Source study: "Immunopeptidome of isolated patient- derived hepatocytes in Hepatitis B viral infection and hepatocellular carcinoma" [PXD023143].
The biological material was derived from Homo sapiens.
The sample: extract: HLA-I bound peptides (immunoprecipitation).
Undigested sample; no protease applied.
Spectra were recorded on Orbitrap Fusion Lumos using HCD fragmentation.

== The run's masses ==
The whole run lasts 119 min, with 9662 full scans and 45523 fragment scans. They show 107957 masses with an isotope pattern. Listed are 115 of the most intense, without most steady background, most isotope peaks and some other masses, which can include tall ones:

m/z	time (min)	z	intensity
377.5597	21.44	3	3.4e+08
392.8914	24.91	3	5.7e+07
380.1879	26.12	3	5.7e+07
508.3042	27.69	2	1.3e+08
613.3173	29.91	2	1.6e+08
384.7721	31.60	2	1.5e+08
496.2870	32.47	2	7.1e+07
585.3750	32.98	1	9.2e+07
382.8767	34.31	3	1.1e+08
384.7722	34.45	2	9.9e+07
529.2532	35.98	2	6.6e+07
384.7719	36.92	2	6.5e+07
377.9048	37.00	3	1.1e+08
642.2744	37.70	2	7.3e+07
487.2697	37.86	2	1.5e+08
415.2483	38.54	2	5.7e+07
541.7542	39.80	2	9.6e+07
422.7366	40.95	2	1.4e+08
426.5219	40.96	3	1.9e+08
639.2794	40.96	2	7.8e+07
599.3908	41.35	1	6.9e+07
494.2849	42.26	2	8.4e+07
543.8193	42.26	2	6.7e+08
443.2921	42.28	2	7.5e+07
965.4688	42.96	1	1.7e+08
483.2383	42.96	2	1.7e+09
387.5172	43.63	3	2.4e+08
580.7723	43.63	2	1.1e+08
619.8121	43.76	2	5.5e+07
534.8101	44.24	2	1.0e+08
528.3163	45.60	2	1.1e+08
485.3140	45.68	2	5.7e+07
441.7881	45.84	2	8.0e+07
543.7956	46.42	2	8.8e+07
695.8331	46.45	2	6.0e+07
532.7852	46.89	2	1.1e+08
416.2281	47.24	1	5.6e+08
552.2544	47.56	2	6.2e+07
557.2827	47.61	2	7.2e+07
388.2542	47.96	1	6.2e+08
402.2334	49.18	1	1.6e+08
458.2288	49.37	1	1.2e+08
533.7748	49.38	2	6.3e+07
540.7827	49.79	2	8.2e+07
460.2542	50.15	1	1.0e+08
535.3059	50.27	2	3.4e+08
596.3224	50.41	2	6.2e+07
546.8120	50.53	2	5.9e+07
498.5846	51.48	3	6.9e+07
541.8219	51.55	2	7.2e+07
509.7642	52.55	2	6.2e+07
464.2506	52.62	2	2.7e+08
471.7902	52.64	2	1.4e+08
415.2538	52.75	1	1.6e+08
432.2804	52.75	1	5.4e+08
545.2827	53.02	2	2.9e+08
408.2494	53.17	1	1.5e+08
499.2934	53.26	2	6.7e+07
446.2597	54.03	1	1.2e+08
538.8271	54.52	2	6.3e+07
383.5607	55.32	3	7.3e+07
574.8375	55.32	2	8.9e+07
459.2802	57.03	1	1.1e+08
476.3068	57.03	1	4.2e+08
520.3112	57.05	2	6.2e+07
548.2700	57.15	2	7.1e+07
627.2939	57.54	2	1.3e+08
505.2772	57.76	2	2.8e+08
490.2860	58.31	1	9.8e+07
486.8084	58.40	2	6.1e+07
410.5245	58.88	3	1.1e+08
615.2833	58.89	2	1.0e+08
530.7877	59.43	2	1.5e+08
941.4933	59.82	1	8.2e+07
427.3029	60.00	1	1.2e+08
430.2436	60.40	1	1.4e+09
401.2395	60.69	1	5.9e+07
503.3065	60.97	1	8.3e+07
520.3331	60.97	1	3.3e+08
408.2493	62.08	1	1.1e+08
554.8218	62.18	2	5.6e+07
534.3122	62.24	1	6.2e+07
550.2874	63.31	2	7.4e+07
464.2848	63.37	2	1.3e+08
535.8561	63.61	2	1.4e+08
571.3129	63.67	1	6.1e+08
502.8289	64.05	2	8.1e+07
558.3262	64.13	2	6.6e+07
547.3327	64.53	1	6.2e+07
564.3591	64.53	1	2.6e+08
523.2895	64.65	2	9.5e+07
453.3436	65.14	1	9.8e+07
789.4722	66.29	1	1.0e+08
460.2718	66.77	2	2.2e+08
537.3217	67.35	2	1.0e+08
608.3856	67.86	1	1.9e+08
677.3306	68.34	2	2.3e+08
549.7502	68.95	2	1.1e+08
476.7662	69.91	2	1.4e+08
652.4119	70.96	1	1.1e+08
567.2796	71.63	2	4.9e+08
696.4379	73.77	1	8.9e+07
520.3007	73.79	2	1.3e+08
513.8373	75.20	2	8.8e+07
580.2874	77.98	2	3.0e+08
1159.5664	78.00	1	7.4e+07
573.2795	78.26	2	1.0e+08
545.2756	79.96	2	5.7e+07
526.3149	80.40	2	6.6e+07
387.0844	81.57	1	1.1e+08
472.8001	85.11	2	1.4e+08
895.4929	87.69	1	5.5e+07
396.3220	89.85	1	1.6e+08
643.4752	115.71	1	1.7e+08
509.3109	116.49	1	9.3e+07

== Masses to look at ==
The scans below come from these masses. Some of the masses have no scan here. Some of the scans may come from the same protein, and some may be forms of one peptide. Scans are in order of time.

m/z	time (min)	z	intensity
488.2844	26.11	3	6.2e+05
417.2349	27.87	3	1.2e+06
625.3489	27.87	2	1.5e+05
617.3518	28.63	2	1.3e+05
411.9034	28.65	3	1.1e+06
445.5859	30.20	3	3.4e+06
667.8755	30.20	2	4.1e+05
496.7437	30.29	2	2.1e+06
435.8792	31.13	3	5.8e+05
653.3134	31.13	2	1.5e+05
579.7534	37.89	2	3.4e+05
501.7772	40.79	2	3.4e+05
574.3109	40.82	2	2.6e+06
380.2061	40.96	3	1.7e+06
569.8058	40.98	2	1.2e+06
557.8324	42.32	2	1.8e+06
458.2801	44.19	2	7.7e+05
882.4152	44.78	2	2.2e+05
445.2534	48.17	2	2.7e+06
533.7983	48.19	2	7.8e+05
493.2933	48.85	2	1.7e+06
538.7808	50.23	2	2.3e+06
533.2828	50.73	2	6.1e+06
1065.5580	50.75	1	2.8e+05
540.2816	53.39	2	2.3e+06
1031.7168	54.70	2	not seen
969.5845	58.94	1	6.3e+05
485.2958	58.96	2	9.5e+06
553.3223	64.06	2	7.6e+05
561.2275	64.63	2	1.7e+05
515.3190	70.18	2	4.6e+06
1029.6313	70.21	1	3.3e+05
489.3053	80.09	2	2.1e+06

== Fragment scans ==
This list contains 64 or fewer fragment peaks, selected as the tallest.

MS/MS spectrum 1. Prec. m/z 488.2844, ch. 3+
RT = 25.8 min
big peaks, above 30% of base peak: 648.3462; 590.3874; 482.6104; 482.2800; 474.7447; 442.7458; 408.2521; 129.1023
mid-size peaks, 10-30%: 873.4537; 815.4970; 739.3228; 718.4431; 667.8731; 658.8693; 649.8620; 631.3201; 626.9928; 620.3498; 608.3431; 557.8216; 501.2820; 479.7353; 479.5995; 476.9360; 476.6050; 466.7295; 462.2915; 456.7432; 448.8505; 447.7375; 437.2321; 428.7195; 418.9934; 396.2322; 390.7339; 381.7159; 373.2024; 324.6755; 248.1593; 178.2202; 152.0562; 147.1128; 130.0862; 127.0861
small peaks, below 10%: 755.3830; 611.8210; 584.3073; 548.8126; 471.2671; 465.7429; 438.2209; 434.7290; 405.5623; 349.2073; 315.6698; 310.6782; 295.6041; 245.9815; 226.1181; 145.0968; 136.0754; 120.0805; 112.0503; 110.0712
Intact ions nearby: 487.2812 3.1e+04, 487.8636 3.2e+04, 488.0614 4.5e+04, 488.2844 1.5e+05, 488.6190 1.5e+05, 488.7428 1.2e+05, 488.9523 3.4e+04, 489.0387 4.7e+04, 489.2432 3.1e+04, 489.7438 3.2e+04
ID: KRFSEPQKLTTK
Certainty: 99%
Runners-up: none
From: SAM and SH3 domain-containing protein 1 (SASH1, O94885)
Fragment matches:
mz,ion
120.0805,imm F
129.1023,y1-H2O+
130.0862,y1-NH3+
147.1128,y1+
226.1181,internal PQ
248.1593,y2+
315.6698,b5-H2O++
324.6755,b5++
349.2073,y3+
373.2024,b6++
408.2521,y7++
428.7195,b7-NH3++
437.2321,b7++
462.2915,y4+
482.2800,p-H2O+++
482.6104,p-NH3+++
501.2820,b8++
548.8126,b9-H2O++
557.8216,b9++
590.3874,y5+
608.3431,b10++
620.3498,a5+
631.3201,b5-NH3+
648.3462,b5+
649.8620,b11-H2O++
658.8693,b11++
667.8731,y11++
718.4431,y6+
815.4970,y7+
873.4537,b7+

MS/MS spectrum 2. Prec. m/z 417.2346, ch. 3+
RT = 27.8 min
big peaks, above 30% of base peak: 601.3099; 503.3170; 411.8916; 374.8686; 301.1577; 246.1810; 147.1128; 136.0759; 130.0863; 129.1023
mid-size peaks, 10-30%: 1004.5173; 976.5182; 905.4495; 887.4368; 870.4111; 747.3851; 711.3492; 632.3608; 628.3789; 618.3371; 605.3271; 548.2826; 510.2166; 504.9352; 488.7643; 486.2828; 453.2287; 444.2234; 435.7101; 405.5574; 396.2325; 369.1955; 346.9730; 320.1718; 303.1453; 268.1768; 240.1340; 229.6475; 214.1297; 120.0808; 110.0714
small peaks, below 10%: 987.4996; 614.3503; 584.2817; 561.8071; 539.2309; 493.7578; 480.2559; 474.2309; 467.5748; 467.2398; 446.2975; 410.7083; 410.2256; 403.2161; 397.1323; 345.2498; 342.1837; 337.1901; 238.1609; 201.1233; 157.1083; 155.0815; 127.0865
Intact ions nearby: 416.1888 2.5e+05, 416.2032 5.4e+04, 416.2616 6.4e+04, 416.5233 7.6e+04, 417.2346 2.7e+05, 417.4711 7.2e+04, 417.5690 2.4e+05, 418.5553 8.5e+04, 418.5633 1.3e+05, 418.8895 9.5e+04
ID: KRFADEGTVVK
Certainty: 99%
Runners-up: none
From: Putative E3 ubiquitin-protein ligase UBR7 (UBR7, Q8N806)
Fragment matches:
mz,ion
120.0808,imm F
129.1023,y1-H2O+
130.0863,y1-NH3+
147.1128,y1+
201.1233,internal TV
246.1810,y2+
268.1768,b2-NH3+
301.1577,b5-NH3++
345.2498,y3+
444.2234,b8-H2O++
446.2975,y4+
453.2287,b8++
486.2828,b4-NH3+
493.7578,b9-H2O++
601.3099,b5-NH3+
614.3503,y6-H2O+
618.3371,b5+
632.3608,y6+
747.3851,b6+
887.4368,b8-H2O+
905.4495,b8+
976.5182,a9+
987.4996,b9-NH3+
1004.5173,b9+

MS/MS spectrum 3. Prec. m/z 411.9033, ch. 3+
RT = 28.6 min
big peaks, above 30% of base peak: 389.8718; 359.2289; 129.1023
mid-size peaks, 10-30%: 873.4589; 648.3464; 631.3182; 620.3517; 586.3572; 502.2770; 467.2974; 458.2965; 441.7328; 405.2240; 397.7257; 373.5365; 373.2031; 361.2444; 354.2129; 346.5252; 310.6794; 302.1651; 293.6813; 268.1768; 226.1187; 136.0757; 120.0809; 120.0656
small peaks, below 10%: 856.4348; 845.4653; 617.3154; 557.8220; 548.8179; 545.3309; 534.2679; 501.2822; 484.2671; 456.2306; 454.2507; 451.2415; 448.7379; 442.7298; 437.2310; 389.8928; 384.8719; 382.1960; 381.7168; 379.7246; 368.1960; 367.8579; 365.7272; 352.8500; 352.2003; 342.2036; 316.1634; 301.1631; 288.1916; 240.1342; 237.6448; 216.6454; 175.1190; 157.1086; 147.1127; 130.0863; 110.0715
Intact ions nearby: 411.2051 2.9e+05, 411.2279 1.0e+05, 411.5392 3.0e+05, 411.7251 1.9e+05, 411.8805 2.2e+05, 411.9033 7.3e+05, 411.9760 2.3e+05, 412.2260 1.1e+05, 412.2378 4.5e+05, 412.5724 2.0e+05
Against scan 1, this peptide measures about 229.14 Da lighter. Shared peaks include that scan's b5+, b6++, b7+, b7++, b8++ and b9++. Moved by the same mass, divided by the ion's charge: that scan's y3+ to 120.0656 (y1+ here), y5+ to 361.2444 (y3+ here), y7+ to 586.3572 (y5+ here), y7++ to 293.6813 (y5++ here).
ID: KRFSEPQKLT
Certainty: 99%
Runners-up: none
From: SAM and SH3 domain-containing protein 1 (SASH1, O94885)
Fragment matches:
mz,ion
120.0656,y1+
120.0809,imm F
268.1768,b2-NH3+
293.6813,y5++
316.1634,b5-NH3++
354.2129,internal PQK
361.2444,y3+
373.2031,b6++
437.2310,b7++
467.2974,internal PQKL
501.2822,b8++
502.2770,b4-NH3+
548.8179,b9-H2O++
557.8220,b9++
586.3572,y5+
620.3517,a5+
631.3182,b5-NH3+
648.3464,b5+
845.4653,a7+
856.4348,b7-NH3+
873.4589,b7+

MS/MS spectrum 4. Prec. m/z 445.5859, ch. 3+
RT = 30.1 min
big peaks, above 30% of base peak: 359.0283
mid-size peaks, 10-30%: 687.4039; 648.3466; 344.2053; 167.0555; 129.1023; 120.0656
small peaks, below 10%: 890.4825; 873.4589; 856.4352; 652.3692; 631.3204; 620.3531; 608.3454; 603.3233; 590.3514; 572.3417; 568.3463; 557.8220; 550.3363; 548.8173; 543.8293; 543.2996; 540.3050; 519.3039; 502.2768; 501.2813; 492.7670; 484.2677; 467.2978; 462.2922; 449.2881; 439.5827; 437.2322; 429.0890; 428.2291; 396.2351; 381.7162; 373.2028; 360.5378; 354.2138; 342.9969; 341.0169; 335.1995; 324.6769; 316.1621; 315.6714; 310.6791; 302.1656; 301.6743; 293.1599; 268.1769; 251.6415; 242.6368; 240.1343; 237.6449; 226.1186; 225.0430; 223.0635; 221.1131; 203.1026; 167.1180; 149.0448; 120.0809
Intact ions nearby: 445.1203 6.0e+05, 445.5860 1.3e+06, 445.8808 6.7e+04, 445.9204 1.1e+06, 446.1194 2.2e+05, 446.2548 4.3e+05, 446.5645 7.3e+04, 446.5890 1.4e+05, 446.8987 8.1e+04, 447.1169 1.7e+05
Relative to scan 3, the neutral mass is about 101.05 Da heavier. The peaks in common include scan 3's b5+, b6++, b7+, b7++, b8++, b9++ and y1+. Moved by the same mass, divided by the ion's charge: scan 3's y3+ to 462.2922 (y4+ here), y5+ to 687.4039 (y6+ here), y5++ to 344.2053 (y6++ here).
ID: KRFSEPQKLTT
Certainty: 99%
Runners-up: none
From: SAM and SH3 domain-containing protein 1 (SASH1, O94885)
Fragment matches:
mz,ion
120.0656,y1+
120.0809,imm F
203.1026,y2-H2O+
221.1131,y2+
226.1186,internal PQ
251.6415,b4-NH3++
268.1769,b2-NH3+
315.6714,b5-H2O++
316.1621,b5-NH3++
324.6769,b5++
335.1995,y6-H2O++
344.2053,y6++
354.2138,internal PQK
373.2028,b6++
428.2291,b7-H2O++
437.2322,b7++
439.5827,p-H2O+++
462.2922,y4+
467.2978,internal PQKL
492.7670,b8-NH3++
501.2813,b8++
502.2768,b4-NH3+
519.3039,b4+
548.8173,b9-H2O++
557.8220,b9++
568.3463,internal PQKLT
572.3417,y5-H2O+
590.3514,y5+
608.3454,b10++
620.3531,a5+
631.3204,b5-NH3+
648.3466,b5+
687.4039,y6+
856.4352,b7-NH3+
873.4589,b7+

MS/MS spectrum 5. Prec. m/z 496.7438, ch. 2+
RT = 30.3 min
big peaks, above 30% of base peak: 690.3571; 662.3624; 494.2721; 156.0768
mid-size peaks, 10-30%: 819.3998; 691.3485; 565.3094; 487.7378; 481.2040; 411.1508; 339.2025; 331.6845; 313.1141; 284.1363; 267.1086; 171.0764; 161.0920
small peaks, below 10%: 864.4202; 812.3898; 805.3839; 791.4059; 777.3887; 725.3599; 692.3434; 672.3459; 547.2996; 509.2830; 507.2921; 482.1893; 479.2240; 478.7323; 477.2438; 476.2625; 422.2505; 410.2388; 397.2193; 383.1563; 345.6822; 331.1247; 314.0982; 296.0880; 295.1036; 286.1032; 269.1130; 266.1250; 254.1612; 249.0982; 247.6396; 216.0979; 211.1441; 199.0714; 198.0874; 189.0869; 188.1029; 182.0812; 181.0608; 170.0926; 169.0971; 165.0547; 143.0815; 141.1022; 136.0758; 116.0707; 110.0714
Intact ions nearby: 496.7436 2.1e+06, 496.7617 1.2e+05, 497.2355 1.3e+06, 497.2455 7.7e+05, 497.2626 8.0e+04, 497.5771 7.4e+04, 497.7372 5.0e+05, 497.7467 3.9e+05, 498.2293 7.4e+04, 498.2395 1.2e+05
ID: QSDPAPLQH
Certainty: 99%
Runners-up: none
From: Transketolase (TKT, P29401)
Fragment matches:
mz,ion
110.0714,imm H
141.1022,internal PA-CO
156.0768,y1+
169.0971,internal PA
188.1029,a2+
198.0874,b2-H2O+
199.0714,b2-NH3+
211.1441,internal PL
216.0979,b2+
247.6396,y4++
266.1250,y2-H2O+
267.1086,y2-NH3+
284.1363,y2+
313.1141,b3-H2O+
314.0982,b3-NH3+
331.1247,b3+
331.6845,y6++
339.2025,internal PLQ
397.2193,y3+
410.2388,internal APLQ
411.1508,b4-NH3+
476.2625,y4-H2O+
477.2438,y4-NH3+
481.2040,b5-H2O+
482.1893,b5-NH3+
487.7378,p-H2O++
494.2721,y4+
507.2921,internal PAPLQ
565.3094,y5+
662.3624,y6+
777.3887,y7+
819.3998,b8-H2O+
864.4202,y8+
Likely also present: STDPRPASY, charge 2, m/z 497.24; its peaks: y1+ 182.0812, b2+ 189.0869, y2+ 269.1130, y6+ 690.3571, b7+ 725.3599, y7+ 805.3839, b8+ 812.3898

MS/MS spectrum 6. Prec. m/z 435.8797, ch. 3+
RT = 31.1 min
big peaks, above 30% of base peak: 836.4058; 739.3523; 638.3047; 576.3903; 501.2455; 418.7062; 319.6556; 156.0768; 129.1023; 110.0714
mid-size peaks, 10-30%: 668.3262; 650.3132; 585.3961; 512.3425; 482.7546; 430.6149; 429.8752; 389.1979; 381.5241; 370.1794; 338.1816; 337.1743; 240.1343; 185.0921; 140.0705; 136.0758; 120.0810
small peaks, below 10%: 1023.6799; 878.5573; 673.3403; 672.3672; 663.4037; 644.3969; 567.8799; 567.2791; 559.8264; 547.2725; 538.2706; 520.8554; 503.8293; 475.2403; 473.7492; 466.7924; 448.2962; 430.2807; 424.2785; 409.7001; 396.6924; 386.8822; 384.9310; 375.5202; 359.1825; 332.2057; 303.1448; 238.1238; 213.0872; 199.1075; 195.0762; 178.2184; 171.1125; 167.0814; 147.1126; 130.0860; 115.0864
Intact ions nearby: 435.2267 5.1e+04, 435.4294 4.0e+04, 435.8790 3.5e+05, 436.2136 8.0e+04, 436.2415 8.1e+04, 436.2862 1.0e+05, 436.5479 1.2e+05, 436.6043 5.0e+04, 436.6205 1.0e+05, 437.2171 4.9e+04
ID: (pyro)-QTEKPTHYRY
Certainty: 99%
Runners-up: none
From: Putative E3 ubiquitin-protein ligase UNKL (UNKL, Q9H9P5)
Fragment matches:
mz,ion
110.0714,imm H
136.0758,imm Y
171.1125,internal PT-CO
185.0921,a2+
195.0762,b2-H2O+
199.1075,internal PT
213.0872,b2+
319.6556,y4++
338.1816,y2+
370.1794,y5++
409.7001,y6-H2O++
418.7062,y6++
429.8752,p-H2O+++
473.7492,y7-H2O++
482.7546,y7++
501.2455,y3+
538.2706,y8-H2O++
547.2725,y8++
567.2791,b5+
638.3047,y4+
650.3132,b6-H2O+
668.3262,b6+
739.3523,y5+
836.4058,y6+

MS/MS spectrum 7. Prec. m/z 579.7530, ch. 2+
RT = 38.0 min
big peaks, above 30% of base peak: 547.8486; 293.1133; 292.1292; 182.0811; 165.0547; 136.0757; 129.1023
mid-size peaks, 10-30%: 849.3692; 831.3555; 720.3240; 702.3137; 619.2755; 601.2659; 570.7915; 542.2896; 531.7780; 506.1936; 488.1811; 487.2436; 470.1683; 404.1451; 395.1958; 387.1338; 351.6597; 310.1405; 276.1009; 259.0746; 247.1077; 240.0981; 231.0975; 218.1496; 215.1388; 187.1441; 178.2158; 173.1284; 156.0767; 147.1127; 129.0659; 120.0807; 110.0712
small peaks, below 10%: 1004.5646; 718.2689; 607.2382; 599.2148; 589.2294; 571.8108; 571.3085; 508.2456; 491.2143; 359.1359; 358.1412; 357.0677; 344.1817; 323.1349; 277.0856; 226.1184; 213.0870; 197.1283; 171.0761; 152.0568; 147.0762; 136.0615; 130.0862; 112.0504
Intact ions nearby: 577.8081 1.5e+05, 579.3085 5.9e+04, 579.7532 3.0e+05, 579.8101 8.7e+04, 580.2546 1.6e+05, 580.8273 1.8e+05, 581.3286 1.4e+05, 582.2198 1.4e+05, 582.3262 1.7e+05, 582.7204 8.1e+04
ID: LTEM(ox)QTEQY
Certainty: 99%
Runners-up: none
From: AFG1-like ATPase (AFG1L, Q8WV93)
Fragment matches:
mz,ion
136.0757,imm Y
182.0811,y1+
187.1441,a2+
197.1283,b2-H2O+
215.1388,b2+
292.1292,y2-H2O+
293.1133,y2-NH3+
310.1405,y2+
344.1817,b3+
491.2143,b4+
506.1936,internal TEM(ox)Q
601.2659,b5-H2O+
619.2755,b5+
702.3137,b6-H2O+
720.3240,b6+
831.3555,b7-H2O+
849.3692,b7+

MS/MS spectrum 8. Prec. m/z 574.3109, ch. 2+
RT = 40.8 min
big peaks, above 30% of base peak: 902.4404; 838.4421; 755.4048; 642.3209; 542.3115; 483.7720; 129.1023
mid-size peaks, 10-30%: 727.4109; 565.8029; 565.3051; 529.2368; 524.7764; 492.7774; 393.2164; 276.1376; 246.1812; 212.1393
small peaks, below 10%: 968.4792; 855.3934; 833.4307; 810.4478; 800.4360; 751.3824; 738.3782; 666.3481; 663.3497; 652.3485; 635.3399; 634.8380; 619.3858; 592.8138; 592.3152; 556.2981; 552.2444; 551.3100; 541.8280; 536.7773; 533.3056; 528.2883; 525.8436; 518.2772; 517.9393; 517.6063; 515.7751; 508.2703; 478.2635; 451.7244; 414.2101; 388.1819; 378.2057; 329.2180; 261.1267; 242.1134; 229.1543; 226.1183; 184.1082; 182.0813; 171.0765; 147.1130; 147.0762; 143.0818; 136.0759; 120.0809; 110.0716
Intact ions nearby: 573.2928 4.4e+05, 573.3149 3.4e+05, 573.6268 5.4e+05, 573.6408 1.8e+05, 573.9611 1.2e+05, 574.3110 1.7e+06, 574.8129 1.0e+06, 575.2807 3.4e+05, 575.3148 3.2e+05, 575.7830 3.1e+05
ID: RQEDLIM(ox)KV
Certainty: 99%
Runners-up: none
From: Transcription initiation factor TFIID subunit 7 (TAF7, Q15545)
Fragment matches:
mz,ion
229.1543,y2-NH3+
246.1812,y2+
261.1267,internal IM(ox)
276.1376,internal M(ox)K
329.2180,y3-CH4SO+
378.2057,b6++
393.2164,y3+
414.2101,b3+
451.7244,b7++
515.7751,b8++
529.2368,b4+
542.3115,p-CH4SO++
565.3051,p-H2O++
565.8029,p-NH3++
619.3858,y5+
642.3209,b5+
727.4109,a6+
738.3782,b6-NH3+
755.4048,b6+
838.4421,b7-CH4SO+
902.4404,b7+

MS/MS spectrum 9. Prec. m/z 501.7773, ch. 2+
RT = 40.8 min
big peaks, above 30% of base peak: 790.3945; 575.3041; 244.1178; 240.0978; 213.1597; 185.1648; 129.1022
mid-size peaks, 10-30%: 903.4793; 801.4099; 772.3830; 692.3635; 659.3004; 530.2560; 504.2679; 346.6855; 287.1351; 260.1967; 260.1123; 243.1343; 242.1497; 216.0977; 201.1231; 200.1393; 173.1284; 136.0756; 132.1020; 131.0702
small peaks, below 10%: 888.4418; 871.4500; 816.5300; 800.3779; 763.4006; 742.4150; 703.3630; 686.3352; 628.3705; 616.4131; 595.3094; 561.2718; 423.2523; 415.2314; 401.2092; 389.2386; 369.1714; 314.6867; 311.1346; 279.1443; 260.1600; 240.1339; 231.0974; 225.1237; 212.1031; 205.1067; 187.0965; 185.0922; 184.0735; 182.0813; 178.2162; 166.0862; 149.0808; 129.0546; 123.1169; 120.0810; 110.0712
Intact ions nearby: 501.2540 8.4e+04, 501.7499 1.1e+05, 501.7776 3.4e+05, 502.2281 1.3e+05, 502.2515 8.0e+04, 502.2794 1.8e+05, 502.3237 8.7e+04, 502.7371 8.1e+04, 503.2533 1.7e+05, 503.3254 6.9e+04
ID: VLSQAKDEL
Certainty: 99%
Runners-up: none
From: Thioredoxin domain-containing protein 5 (TXNDC5, Q8NBS9)
Fragment matches:
mz,ion
132.1020,y1+
185.1648,a2+
213.1597,b2+
243.1343,y2-H2O+
287.1351,internal SQA
415.2314,internal SQAK
504.2679,y4+
575.3041,y5+
686.3352,y6-NH3+
703.3630,y6+
742.4150,b7+
772.3830,y7-H2O+
790.3945,y7+
871.4500,b8+
903.4793,y8+

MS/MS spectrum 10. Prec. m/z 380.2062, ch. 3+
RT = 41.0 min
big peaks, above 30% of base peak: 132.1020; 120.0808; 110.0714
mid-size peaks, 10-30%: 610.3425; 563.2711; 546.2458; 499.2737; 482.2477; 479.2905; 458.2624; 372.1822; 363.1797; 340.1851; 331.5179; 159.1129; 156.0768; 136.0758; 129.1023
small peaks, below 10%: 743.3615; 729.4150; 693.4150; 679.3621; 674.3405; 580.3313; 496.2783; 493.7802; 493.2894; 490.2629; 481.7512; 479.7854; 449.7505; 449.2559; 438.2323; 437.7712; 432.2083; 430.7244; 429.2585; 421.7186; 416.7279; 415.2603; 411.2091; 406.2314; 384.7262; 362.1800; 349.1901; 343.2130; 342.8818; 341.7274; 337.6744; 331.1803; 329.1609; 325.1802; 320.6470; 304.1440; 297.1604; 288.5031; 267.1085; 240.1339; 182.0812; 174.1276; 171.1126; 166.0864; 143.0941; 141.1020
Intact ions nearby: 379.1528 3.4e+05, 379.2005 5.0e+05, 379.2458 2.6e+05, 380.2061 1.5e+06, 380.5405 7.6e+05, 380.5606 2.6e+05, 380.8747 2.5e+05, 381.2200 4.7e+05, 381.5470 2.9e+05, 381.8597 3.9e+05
ID: RM(ox)QNKSVFI
Certainty: 99%
Runners-up: none
From: Protein HTATIP2 (HTATIP2, Q9BUP3)
Fragment matches:
mz,ion
120.0808,imm F
132.1020,y1+
304.1440,b2+
329.1609,b5-NH3++
337.6744,b5++
372.1822,b6-H2O++
421.7186,b7-H2O++
430.7244,b7++
482.2477,b4-CH4SO+
546.2458,b4+
610.3425,b5-CH4SO+
674.3405,b5+
743.3615,b6-H2O+

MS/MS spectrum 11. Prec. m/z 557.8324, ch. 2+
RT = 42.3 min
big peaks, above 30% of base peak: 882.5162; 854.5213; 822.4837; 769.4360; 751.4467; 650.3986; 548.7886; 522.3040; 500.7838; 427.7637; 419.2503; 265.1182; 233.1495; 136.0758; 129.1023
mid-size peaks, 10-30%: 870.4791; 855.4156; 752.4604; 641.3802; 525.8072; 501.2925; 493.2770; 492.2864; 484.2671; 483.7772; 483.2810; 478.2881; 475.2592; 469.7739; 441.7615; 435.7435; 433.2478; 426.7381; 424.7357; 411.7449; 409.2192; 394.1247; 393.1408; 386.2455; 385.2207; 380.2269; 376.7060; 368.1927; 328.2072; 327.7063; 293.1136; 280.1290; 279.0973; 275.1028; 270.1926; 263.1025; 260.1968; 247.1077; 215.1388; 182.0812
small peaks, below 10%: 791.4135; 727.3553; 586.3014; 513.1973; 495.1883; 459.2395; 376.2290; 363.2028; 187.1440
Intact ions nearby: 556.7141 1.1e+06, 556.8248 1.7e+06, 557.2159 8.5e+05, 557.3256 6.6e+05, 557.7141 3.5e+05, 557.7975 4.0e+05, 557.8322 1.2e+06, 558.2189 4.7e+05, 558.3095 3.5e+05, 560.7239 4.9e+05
ID: RLKENQITI
Certainty: 95%
Runners-up: none
From: Thyrotroph embryonic factor (TEF, Q10587)
Fragment matches:
mz,ion
215.1388,y2-H2O+
233.1495,y2+
270.1926,b2+
376.7060,b6-NH3++
385.2207,b6++
433.2478,b7-NH3++
441.7615,b7++
483.2810,b8-H2O++
483.7772,b8-NH3++
492.2864,b8++
641.3802,b5+
769.4360,b6+
854.5213,a7+
882.5162,b7+
Likely also present: EYATKISRF, charge 2, m/z 557.80; its peaks: b2+ 293.1136, y3+ 409.2192, y4+ 522.3040, y5+ 650.3986, y6+ 751.4467, y7+ 822.4837

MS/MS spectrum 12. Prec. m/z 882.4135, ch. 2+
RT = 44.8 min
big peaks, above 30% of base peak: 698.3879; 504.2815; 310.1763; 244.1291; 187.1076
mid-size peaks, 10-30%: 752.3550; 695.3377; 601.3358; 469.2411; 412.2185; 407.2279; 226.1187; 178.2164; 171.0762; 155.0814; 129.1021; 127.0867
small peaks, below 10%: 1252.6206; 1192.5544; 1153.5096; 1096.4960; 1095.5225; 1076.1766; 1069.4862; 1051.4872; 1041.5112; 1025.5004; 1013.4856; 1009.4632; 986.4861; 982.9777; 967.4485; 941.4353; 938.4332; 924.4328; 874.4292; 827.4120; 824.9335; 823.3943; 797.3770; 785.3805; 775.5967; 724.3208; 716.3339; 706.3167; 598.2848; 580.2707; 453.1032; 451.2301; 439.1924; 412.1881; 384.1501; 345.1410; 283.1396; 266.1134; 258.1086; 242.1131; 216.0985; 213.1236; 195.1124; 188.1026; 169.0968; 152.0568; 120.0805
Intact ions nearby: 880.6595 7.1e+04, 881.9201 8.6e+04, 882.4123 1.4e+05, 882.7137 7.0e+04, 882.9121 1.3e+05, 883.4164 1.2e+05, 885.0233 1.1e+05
ID: unassigned

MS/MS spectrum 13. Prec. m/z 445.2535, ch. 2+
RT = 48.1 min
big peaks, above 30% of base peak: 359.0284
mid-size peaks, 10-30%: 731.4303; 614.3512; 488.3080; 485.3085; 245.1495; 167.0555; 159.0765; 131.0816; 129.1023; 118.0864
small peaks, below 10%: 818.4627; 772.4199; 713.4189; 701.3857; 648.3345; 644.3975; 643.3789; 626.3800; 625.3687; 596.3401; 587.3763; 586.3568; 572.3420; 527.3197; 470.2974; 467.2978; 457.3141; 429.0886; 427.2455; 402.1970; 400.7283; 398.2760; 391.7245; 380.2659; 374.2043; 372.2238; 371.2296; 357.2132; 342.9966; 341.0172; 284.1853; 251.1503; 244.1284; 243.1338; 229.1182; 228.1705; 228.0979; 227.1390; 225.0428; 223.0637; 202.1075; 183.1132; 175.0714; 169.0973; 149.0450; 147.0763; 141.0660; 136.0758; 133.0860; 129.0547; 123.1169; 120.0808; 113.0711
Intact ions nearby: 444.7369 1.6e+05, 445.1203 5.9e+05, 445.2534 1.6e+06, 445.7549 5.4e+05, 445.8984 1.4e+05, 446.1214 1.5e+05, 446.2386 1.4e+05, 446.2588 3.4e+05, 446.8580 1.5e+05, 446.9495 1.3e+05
ID: ASSGVKLEV
Certainty: 99%
Runners-up: none
From: Huntingtin-interacting protein 1-related protein (HIP1R, O75146)
Fragment matches:
mz,ion
118.0864,y1+
131.0816,a2+
141.0660,b2-H2O+
159.0765,b2+
228.0979,b3-H2O+
229.1182,y2-H2O+
244.1284,internal SGV
357.2132,y7-H2O++
371.2296,internal KLE
372.2238,internal SGVK
374.2043,a5+
398.2760,internal GVKL
400.7283,y8-H2O++
402.1970,b5+
470.2974,y4-H2O+
488.3080,y4+
587.3763,y5+
625.3687,b7-H2O+
643.3789,b7+
644.3975,y6+
713.4189,y7-H2O+
731.4303,y7+
772.4199,b8+
818.4627,y8+

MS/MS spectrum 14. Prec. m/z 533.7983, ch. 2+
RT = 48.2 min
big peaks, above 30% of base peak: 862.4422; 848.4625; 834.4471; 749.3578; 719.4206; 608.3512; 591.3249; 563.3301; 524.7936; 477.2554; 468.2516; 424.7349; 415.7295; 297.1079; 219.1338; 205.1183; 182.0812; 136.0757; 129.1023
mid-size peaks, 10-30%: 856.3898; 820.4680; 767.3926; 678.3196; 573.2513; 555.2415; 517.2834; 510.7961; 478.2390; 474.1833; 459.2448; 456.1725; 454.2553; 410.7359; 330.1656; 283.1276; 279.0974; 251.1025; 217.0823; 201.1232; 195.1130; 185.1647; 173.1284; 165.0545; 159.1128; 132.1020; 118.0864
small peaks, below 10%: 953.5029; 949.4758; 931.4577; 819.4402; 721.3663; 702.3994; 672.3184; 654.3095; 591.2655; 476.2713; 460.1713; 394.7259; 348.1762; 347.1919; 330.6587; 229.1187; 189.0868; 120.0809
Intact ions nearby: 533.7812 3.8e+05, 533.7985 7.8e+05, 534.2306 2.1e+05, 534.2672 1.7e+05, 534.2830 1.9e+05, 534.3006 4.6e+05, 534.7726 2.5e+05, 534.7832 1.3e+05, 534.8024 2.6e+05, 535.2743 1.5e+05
ID: RSFSLKESI
Certainty: 99%
Runners-up: none
From: Serine-protein kinase ATM (ATM, Q13315)
Fragment matches:
mz,ion
120.0809,imm F
132.1020,y1+
201.1232,y2-H2O+
219.1338,y2+
330.1656,y3-H2O+
348.1762,y3+
415.7295,b7-H2O++
424.7349,b7++
459.2448,y4-NH3+
468.2516,b8++
476.2713,y4+
478.2390,b4+
524.7936,p-H2O++
563.3301,a5+
591.3249,b5+
702.3994,b6-NH3+
719.4206,b6+
820.4680,a7+
848.4625,b7+
Likely also present: RQYTEAISV, charge 2, m/z 533.78; its peaks: y1+ 118.0864, y2+ 205.1183, b5+ 678.3196, b6+ 749.3578, b7+ 862.4422, b8+ 949.4758

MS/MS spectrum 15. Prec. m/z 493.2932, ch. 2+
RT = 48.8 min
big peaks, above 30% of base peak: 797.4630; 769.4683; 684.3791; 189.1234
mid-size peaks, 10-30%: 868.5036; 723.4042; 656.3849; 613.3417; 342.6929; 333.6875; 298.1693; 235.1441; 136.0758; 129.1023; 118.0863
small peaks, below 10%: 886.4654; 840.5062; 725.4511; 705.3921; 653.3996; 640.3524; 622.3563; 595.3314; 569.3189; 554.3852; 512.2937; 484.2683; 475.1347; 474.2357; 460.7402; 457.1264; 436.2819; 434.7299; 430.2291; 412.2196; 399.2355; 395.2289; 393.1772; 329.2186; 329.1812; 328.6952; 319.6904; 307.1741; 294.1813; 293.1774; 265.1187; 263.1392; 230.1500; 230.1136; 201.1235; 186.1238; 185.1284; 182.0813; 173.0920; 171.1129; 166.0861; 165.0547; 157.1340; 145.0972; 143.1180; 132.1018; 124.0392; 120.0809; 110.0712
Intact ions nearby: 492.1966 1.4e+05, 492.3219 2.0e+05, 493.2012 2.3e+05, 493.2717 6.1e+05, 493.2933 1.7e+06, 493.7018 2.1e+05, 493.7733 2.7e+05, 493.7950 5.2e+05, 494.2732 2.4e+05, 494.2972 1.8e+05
ID: RQLNTAIAV
Certainty: 99%
Runners-up: none
From: Huntingtin-interacting protein 1-related protein (HIP1R, O75146)
Fragment matches:
mz,ion
118.0863,y1+
145.0972,internal TA-CO
157.1340,internal AI-CO
171.1129,y2-H2O+
173.0920,internal TA
185.1284,internal AI
189.1234,y2+
298.1693,b5-H2O++
307.1741,b5++
329.1812,internal LNT
333.6875,b6-H2O++
342.6929,b6++
399.2355,b7++
512.2937,b4+
595.3314,b5-H2O+
613.3417,b5+
656.3849,a6+
684.3791,b6+
769.4683,a7+
797.4630,b7+
840.5062,a8+
868.5036,b8+

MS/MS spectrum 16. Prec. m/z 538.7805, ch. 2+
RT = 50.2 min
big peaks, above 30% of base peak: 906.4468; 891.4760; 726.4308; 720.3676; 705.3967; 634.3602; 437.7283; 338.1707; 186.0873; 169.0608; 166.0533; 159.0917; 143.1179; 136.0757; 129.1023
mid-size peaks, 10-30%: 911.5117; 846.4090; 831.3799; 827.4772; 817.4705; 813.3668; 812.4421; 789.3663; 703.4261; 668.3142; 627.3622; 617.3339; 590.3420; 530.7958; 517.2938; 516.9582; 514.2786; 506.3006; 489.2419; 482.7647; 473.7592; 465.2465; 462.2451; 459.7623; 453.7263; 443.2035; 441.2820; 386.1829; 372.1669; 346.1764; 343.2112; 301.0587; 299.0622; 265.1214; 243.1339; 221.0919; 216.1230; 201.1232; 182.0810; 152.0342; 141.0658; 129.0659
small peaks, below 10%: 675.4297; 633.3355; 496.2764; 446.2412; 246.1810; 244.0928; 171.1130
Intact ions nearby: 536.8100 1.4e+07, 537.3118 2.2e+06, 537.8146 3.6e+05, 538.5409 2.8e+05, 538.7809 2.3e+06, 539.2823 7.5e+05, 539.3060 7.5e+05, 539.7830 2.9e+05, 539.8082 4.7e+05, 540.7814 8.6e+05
ID: GQWAQKLVM(ox)
Certainty: 99%
Runners-up: none
From: Bridge-like lipid transfer protein family member 3A (BLTP3A, Q6BDS2)
Fragment matches:
mz,ion
159.0917,imm W
166.0533,y1+
169.0608,b2-NH3+
186.0873,b2+
201.1232,y2-CH4SO+
265.1214,y2+
372.1669,b3+
386.1829,internal QWA
437.7283,y7-NH3++
441.2820,internal AQKL
443.2035,b4+
446.2412,y7++
506.3006,y4+
514.2786,internal WAQK
617.3339,y5-NH3+
634.3602,y5+
705.3967,y6+
812.4421,b7+
827.4772,y7-CH4SO+
891.4760,y7+
911.5117,b8+

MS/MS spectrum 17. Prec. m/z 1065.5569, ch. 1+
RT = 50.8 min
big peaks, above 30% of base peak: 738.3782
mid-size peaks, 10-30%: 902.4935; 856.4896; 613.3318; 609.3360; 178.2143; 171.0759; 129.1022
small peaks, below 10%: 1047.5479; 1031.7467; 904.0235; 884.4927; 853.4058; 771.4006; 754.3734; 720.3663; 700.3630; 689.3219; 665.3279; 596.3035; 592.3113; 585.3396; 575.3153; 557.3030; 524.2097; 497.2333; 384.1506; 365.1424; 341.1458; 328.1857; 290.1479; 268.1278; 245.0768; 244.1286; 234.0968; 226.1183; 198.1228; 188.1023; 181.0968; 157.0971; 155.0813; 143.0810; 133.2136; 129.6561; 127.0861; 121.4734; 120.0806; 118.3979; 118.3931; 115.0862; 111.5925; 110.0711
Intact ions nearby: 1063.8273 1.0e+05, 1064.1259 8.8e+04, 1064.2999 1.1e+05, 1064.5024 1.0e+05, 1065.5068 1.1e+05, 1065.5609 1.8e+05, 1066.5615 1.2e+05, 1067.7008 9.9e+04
ID: VLDERSALY
Certainty: 99%
Runners-up: none
From: SAM and SH3 domain-containing protein 1 (SASH1, O94885)
Fragment matches:
mz,ion
245.0768,internal DE
328.1857,b3+
585.3396,a5+
592.3113,y5-NH3+
596.3035,b5-NH3+
609.3360,y5+
613.3318,b5+
700.3630,b6+
720.3663,y6-H2O+
738.3782,y6+
754.3734,b7-NH3+
771.4006,b7+
853.4058,y7+
856.4896,a8+
884.4927,b8+
1047.5479,p-H2O+

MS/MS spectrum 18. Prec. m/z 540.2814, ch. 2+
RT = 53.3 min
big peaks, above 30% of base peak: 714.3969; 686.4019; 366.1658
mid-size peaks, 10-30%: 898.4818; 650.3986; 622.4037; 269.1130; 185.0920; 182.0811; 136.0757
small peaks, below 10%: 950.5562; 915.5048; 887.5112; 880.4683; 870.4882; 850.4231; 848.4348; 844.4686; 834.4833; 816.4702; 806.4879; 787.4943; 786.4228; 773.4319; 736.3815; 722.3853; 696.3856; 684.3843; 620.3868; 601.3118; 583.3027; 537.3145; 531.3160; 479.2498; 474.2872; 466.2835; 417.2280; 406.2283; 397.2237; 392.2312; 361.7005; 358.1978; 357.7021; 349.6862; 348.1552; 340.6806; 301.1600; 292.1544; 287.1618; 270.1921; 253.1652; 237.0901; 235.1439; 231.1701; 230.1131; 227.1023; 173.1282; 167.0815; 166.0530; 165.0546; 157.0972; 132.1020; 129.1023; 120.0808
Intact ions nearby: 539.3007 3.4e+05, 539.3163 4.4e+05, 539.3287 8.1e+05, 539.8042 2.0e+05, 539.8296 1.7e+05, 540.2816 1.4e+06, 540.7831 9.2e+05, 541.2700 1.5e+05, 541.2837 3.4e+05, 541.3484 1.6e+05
ID: IRM(ox)PSLPSY
Certainty: 99%
Runners-up: none
From: Transketolase (TKT, P29401)
Fragment matches:
mz,ion
136.0757,imm Y
157.0972,internal PS-CO
167.0815,internal PS-H2O
182.0811,y1+
185.0920,internal PS
253.1652,b2-NH3+
269.1130,y2+
270.1921,b2+
292.1544,b5-H2O++
301.1600,b5++
348.1552,y3-H2O+
357.7021,b6++
366.1658,y3+
397.2237,b7-H2O++
406.2283,b7++
417.2280,b3+
479.2498,y4+
537.3145,b5-CH4SO+
583.3027,b5-H2O+
601.3118,b5+
650.3986,b6-CH4SO+
686.4019,a6+
696.3856,b6-H2O+
714.3969,b6+
834.4833,b8-CH4SO+
870.4882,a8+
880.4683,b8-H2O+
898.4818,b8+

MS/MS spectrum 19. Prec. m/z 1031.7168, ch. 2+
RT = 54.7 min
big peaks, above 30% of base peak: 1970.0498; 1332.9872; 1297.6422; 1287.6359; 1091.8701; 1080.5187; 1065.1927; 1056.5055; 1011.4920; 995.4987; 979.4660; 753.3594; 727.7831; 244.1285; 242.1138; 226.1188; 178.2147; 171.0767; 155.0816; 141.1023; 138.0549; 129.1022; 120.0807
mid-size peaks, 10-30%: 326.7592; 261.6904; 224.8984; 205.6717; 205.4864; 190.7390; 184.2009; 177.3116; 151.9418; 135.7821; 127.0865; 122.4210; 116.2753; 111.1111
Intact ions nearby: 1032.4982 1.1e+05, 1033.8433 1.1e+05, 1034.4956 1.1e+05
ID: no peptide assigned

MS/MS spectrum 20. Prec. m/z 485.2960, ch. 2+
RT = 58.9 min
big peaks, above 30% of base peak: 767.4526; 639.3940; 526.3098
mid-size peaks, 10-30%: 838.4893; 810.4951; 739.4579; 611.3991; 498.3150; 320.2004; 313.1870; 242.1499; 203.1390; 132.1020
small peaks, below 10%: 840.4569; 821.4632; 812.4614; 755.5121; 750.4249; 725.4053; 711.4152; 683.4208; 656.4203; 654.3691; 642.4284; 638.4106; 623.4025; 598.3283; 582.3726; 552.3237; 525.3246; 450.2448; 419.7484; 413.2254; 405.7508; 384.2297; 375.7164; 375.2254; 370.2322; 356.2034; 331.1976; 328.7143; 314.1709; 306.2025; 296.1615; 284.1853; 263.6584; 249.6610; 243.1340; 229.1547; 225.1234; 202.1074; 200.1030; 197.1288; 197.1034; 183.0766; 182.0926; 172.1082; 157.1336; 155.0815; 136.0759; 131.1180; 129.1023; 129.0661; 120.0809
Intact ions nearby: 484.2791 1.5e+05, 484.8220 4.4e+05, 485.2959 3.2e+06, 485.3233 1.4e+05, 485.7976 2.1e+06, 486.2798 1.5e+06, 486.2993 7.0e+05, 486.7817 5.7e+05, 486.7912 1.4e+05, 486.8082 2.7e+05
ID: RQAGIIQAL
Certainty: 99%
Runners-up: none
From: Serine-protein kinase ATM (ATM, Q13315)
Fragment matches:
mz,ion
129.0661,internal AG
132.1020,y1+
172.1082,internal QA-CO
200.1030,internal QA
203.1390,y2+
242.1499,internal IQ
263.6584,b5++
313.1870,y3-H2O+
314.1709,y3-NH3+
320.2004,b6++
331.1976,y3+
356.2034,b3+
375.2254,b7-H2O++
375.7164,b7-NH3++
384.2297,b7++
413.2254,b4+
419.7484,b8++
498.3150,a5+
526.3098,b5+
611.3991,a6+
639.3940,b6+
739.4579,a7+
750.4249,b7-NH3+
767.4526,b7+
810.4951,a8+
821.4632,b8-NH3+
838.4893,b8+

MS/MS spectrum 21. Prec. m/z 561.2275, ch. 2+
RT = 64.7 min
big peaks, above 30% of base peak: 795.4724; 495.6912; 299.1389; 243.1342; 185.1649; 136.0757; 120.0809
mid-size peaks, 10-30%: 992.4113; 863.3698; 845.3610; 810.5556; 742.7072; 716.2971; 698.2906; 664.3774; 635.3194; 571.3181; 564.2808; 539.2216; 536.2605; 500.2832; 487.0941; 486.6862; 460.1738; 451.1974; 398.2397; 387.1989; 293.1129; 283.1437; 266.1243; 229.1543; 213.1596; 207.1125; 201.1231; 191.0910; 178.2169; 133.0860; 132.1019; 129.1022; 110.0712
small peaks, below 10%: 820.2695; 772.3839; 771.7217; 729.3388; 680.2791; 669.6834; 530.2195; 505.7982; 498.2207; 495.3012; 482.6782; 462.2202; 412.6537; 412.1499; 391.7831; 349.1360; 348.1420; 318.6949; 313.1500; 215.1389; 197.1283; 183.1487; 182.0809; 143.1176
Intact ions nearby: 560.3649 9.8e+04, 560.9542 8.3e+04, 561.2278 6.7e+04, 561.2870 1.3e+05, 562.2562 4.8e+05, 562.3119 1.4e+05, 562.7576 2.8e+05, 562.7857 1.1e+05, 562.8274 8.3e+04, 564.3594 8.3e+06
ID: none found

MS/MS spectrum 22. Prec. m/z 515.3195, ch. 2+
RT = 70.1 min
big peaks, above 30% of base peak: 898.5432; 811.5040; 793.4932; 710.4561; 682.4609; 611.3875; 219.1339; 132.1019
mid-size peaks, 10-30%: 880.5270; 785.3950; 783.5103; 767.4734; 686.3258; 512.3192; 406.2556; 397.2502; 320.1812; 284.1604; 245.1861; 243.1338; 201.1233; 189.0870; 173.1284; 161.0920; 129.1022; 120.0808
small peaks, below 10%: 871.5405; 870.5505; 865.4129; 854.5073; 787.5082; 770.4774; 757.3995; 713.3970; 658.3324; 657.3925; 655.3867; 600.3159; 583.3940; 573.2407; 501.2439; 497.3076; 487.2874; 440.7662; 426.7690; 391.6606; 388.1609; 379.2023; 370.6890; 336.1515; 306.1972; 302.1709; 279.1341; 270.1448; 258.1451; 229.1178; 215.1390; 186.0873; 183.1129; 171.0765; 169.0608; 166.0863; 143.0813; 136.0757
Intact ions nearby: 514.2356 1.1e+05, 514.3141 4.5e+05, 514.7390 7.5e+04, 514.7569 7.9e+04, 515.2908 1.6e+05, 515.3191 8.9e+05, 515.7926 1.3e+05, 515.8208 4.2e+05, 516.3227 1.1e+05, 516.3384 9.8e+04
ID: RLLEVVTSI
Certainty: 99%
Runners-up: none
From: ADP-dependent glucokinase (ADPGK, Q9BRR6)
Fragment matches:
mz,ion
132.1019,y1+
161.0920,internal TS-CO
171.0765,internal TS-H2O
189.0870,internal TS
201.1233,y2-H2O+
215.1390,internal LE-CO
219.1339,y2+
229.1178,internal EV
243.1338,internal LE
302.1709,y3-H2O+
306.1972,b5++
320.1812,y3+
397.2502,b7-H2O++
406.2556,b7++
440.7662,b8-H2O++
512.3192,b4+
583.3940,a5+
611.3875,b5+
682.4609,a6+
710.4561,b6+
783.5103,a7+
793.4932,b7-H2O+
811.5040,b7+
880.5270,b8-H2O+
898.5432,b8+

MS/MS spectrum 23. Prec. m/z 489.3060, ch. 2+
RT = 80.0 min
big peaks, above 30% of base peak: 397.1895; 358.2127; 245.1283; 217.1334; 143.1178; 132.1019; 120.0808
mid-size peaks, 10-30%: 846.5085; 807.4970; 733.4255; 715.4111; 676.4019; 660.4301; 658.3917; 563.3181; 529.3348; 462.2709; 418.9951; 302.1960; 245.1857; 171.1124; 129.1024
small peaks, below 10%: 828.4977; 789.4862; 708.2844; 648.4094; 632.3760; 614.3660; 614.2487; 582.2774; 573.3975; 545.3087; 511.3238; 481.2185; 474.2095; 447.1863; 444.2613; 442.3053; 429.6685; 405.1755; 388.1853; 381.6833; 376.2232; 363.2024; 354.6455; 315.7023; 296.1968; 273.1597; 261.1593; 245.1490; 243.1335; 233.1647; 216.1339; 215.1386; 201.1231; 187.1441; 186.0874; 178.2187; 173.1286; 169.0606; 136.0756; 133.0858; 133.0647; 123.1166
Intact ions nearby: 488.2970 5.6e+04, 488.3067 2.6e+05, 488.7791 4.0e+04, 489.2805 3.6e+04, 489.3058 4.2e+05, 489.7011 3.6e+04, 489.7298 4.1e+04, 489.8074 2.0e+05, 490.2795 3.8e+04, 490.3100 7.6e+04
ID: GLFSKVTLI
Certainty: 99%
Runners-up: none
From: Protein HTATIP2 (HTATIP2, Q9BUP3)
Fragment matches:
mz,ion
120.0808,imm F
132.1019,y1+
143.1178,a2+
171.1124,b2+
173.1286,internal VT-CO
187.1441,internal TL-CO
201.1231,internal VT
215.1386,internal TL
216.1339,internal SK
233.1647,internal LF-CO
245.1857,y2+
261.1593,internal LF
358.2127,b7-H2O++
363.2024,internal FSK
442.3053,internal KVTL
462.2709,internal FSKV
573.3975,y5+
614.3660,b6-H2O+
632.3760,b6+
660.4301,y6+
715.4111,b7-H2O+
733.4255,b7+
789.4862,y7-H2O+
807.4970,y7+
828.4977,b8-H2O+
846.5085,b8+

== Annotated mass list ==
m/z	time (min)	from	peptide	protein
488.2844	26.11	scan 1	KRFSEPQKLTTK	SASH1
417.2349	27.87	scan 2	KRFADEGTVVK	UBR7
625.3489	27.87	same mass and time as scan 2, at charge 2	KRFADEGTVVK	UBR7
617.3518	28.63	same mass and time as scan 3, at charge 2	KRFSEPQKLT	SASH1
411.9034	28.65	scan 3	KRFSEPQKLT	SASH1
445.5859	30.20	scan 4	KRFSEPQKLTT	SASH1
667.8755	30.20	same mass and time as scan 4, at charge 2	KRFSEPQKLTT	SASH1
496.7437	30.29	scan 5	QSDPAPLQH	TKT
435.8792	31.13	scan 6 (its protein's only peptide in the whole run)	(pyro)-QTEKPTHYRY	UNKL (rests on one peptide)
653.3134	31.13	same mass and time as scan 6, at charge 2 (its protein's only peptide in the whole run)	(pyro)-QTEKPTHYRY	UNKL (rests on one peptide)
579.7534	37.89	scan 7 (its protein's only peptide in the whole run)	LTEM(ox)QTEQY	AFG1L (rests on one peptide)
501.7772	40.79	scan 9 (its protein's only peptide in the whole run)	VLSQAKDEL	TXNDC5 (rests on one peptide)
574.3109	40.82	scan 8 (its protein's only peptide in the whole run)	RQEDLIM(ox)KV	TAF7 (rests on one peptide)
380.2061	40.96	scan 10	RM(ox)QNKSVFI	HTATIP2
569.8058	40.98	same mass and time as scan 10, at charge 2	RM(ox)QNKSVFI	HTATIP2
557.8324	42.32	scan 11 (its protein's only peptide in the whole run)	RLKENQITI	TEF (rests on one peptide)
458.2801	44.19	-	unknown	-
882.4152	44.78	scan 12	unknown	-
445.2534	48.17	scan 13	ASSGVKLEV	HIP1R
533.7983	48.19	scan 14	RSFSLKESI	ATM
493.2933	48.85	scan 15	RQLNTAIAV	HIP1R
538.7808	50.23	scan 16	GQWAQKLVM(ox)	BLTP3A
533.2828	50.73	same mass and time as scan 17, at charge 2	VLDERSALY	SASH1
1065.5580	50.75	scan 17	VLDERSALY	SASH1
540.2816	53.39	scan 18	IRM(ox)PSLPSY	TKT
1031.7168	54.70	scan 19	unknown	-
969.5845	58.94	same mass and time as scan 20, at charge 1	RQAGIIQAL	ATM
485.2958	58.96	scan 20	RQAGIIQAL	ATM
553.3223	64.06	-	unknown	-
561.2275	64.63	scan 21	unknown	-
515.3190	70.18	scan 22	RLLEVVTSI	ADPGK
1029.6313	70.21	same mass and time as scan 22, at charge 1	RLLEVVTSI	ADPGK
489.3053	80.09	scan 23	GLFSKVTLI	HTATIP2

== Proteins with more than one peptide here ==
- Scans 1, 3, 4 and 17: 4 peptides of SAM and SH3 domain-containing protein 1 (SASH1, O94885). These scans cover residues 299-307 and 898-909 of its 1247 residues.
- Scans 5 and 18: 2 peptides of Transketolase (TKT, P29401). These scans cover residues 189-197 and 301-309 of its 623 residues.
- Scans 10 and 23: 2 peptides of Protein HTATIP2 (HTATIP2, Q9BUP3). These scans cover residues 15-23 and 42-50 of its 242 residues.
- Scans 13 and 15: 2 peptides of Huntingtin-interacting protein 1-related protein (HIP1R, O75146). These scans cover residues 195-203 and 811-819 of its 1068 residues.
- Scans 14 and 20: 2 peptides of Serine-protein kinase ATM (ATM, Q13315). These scans cover residues 568-576 and 2060-2068 of its 3056 residues.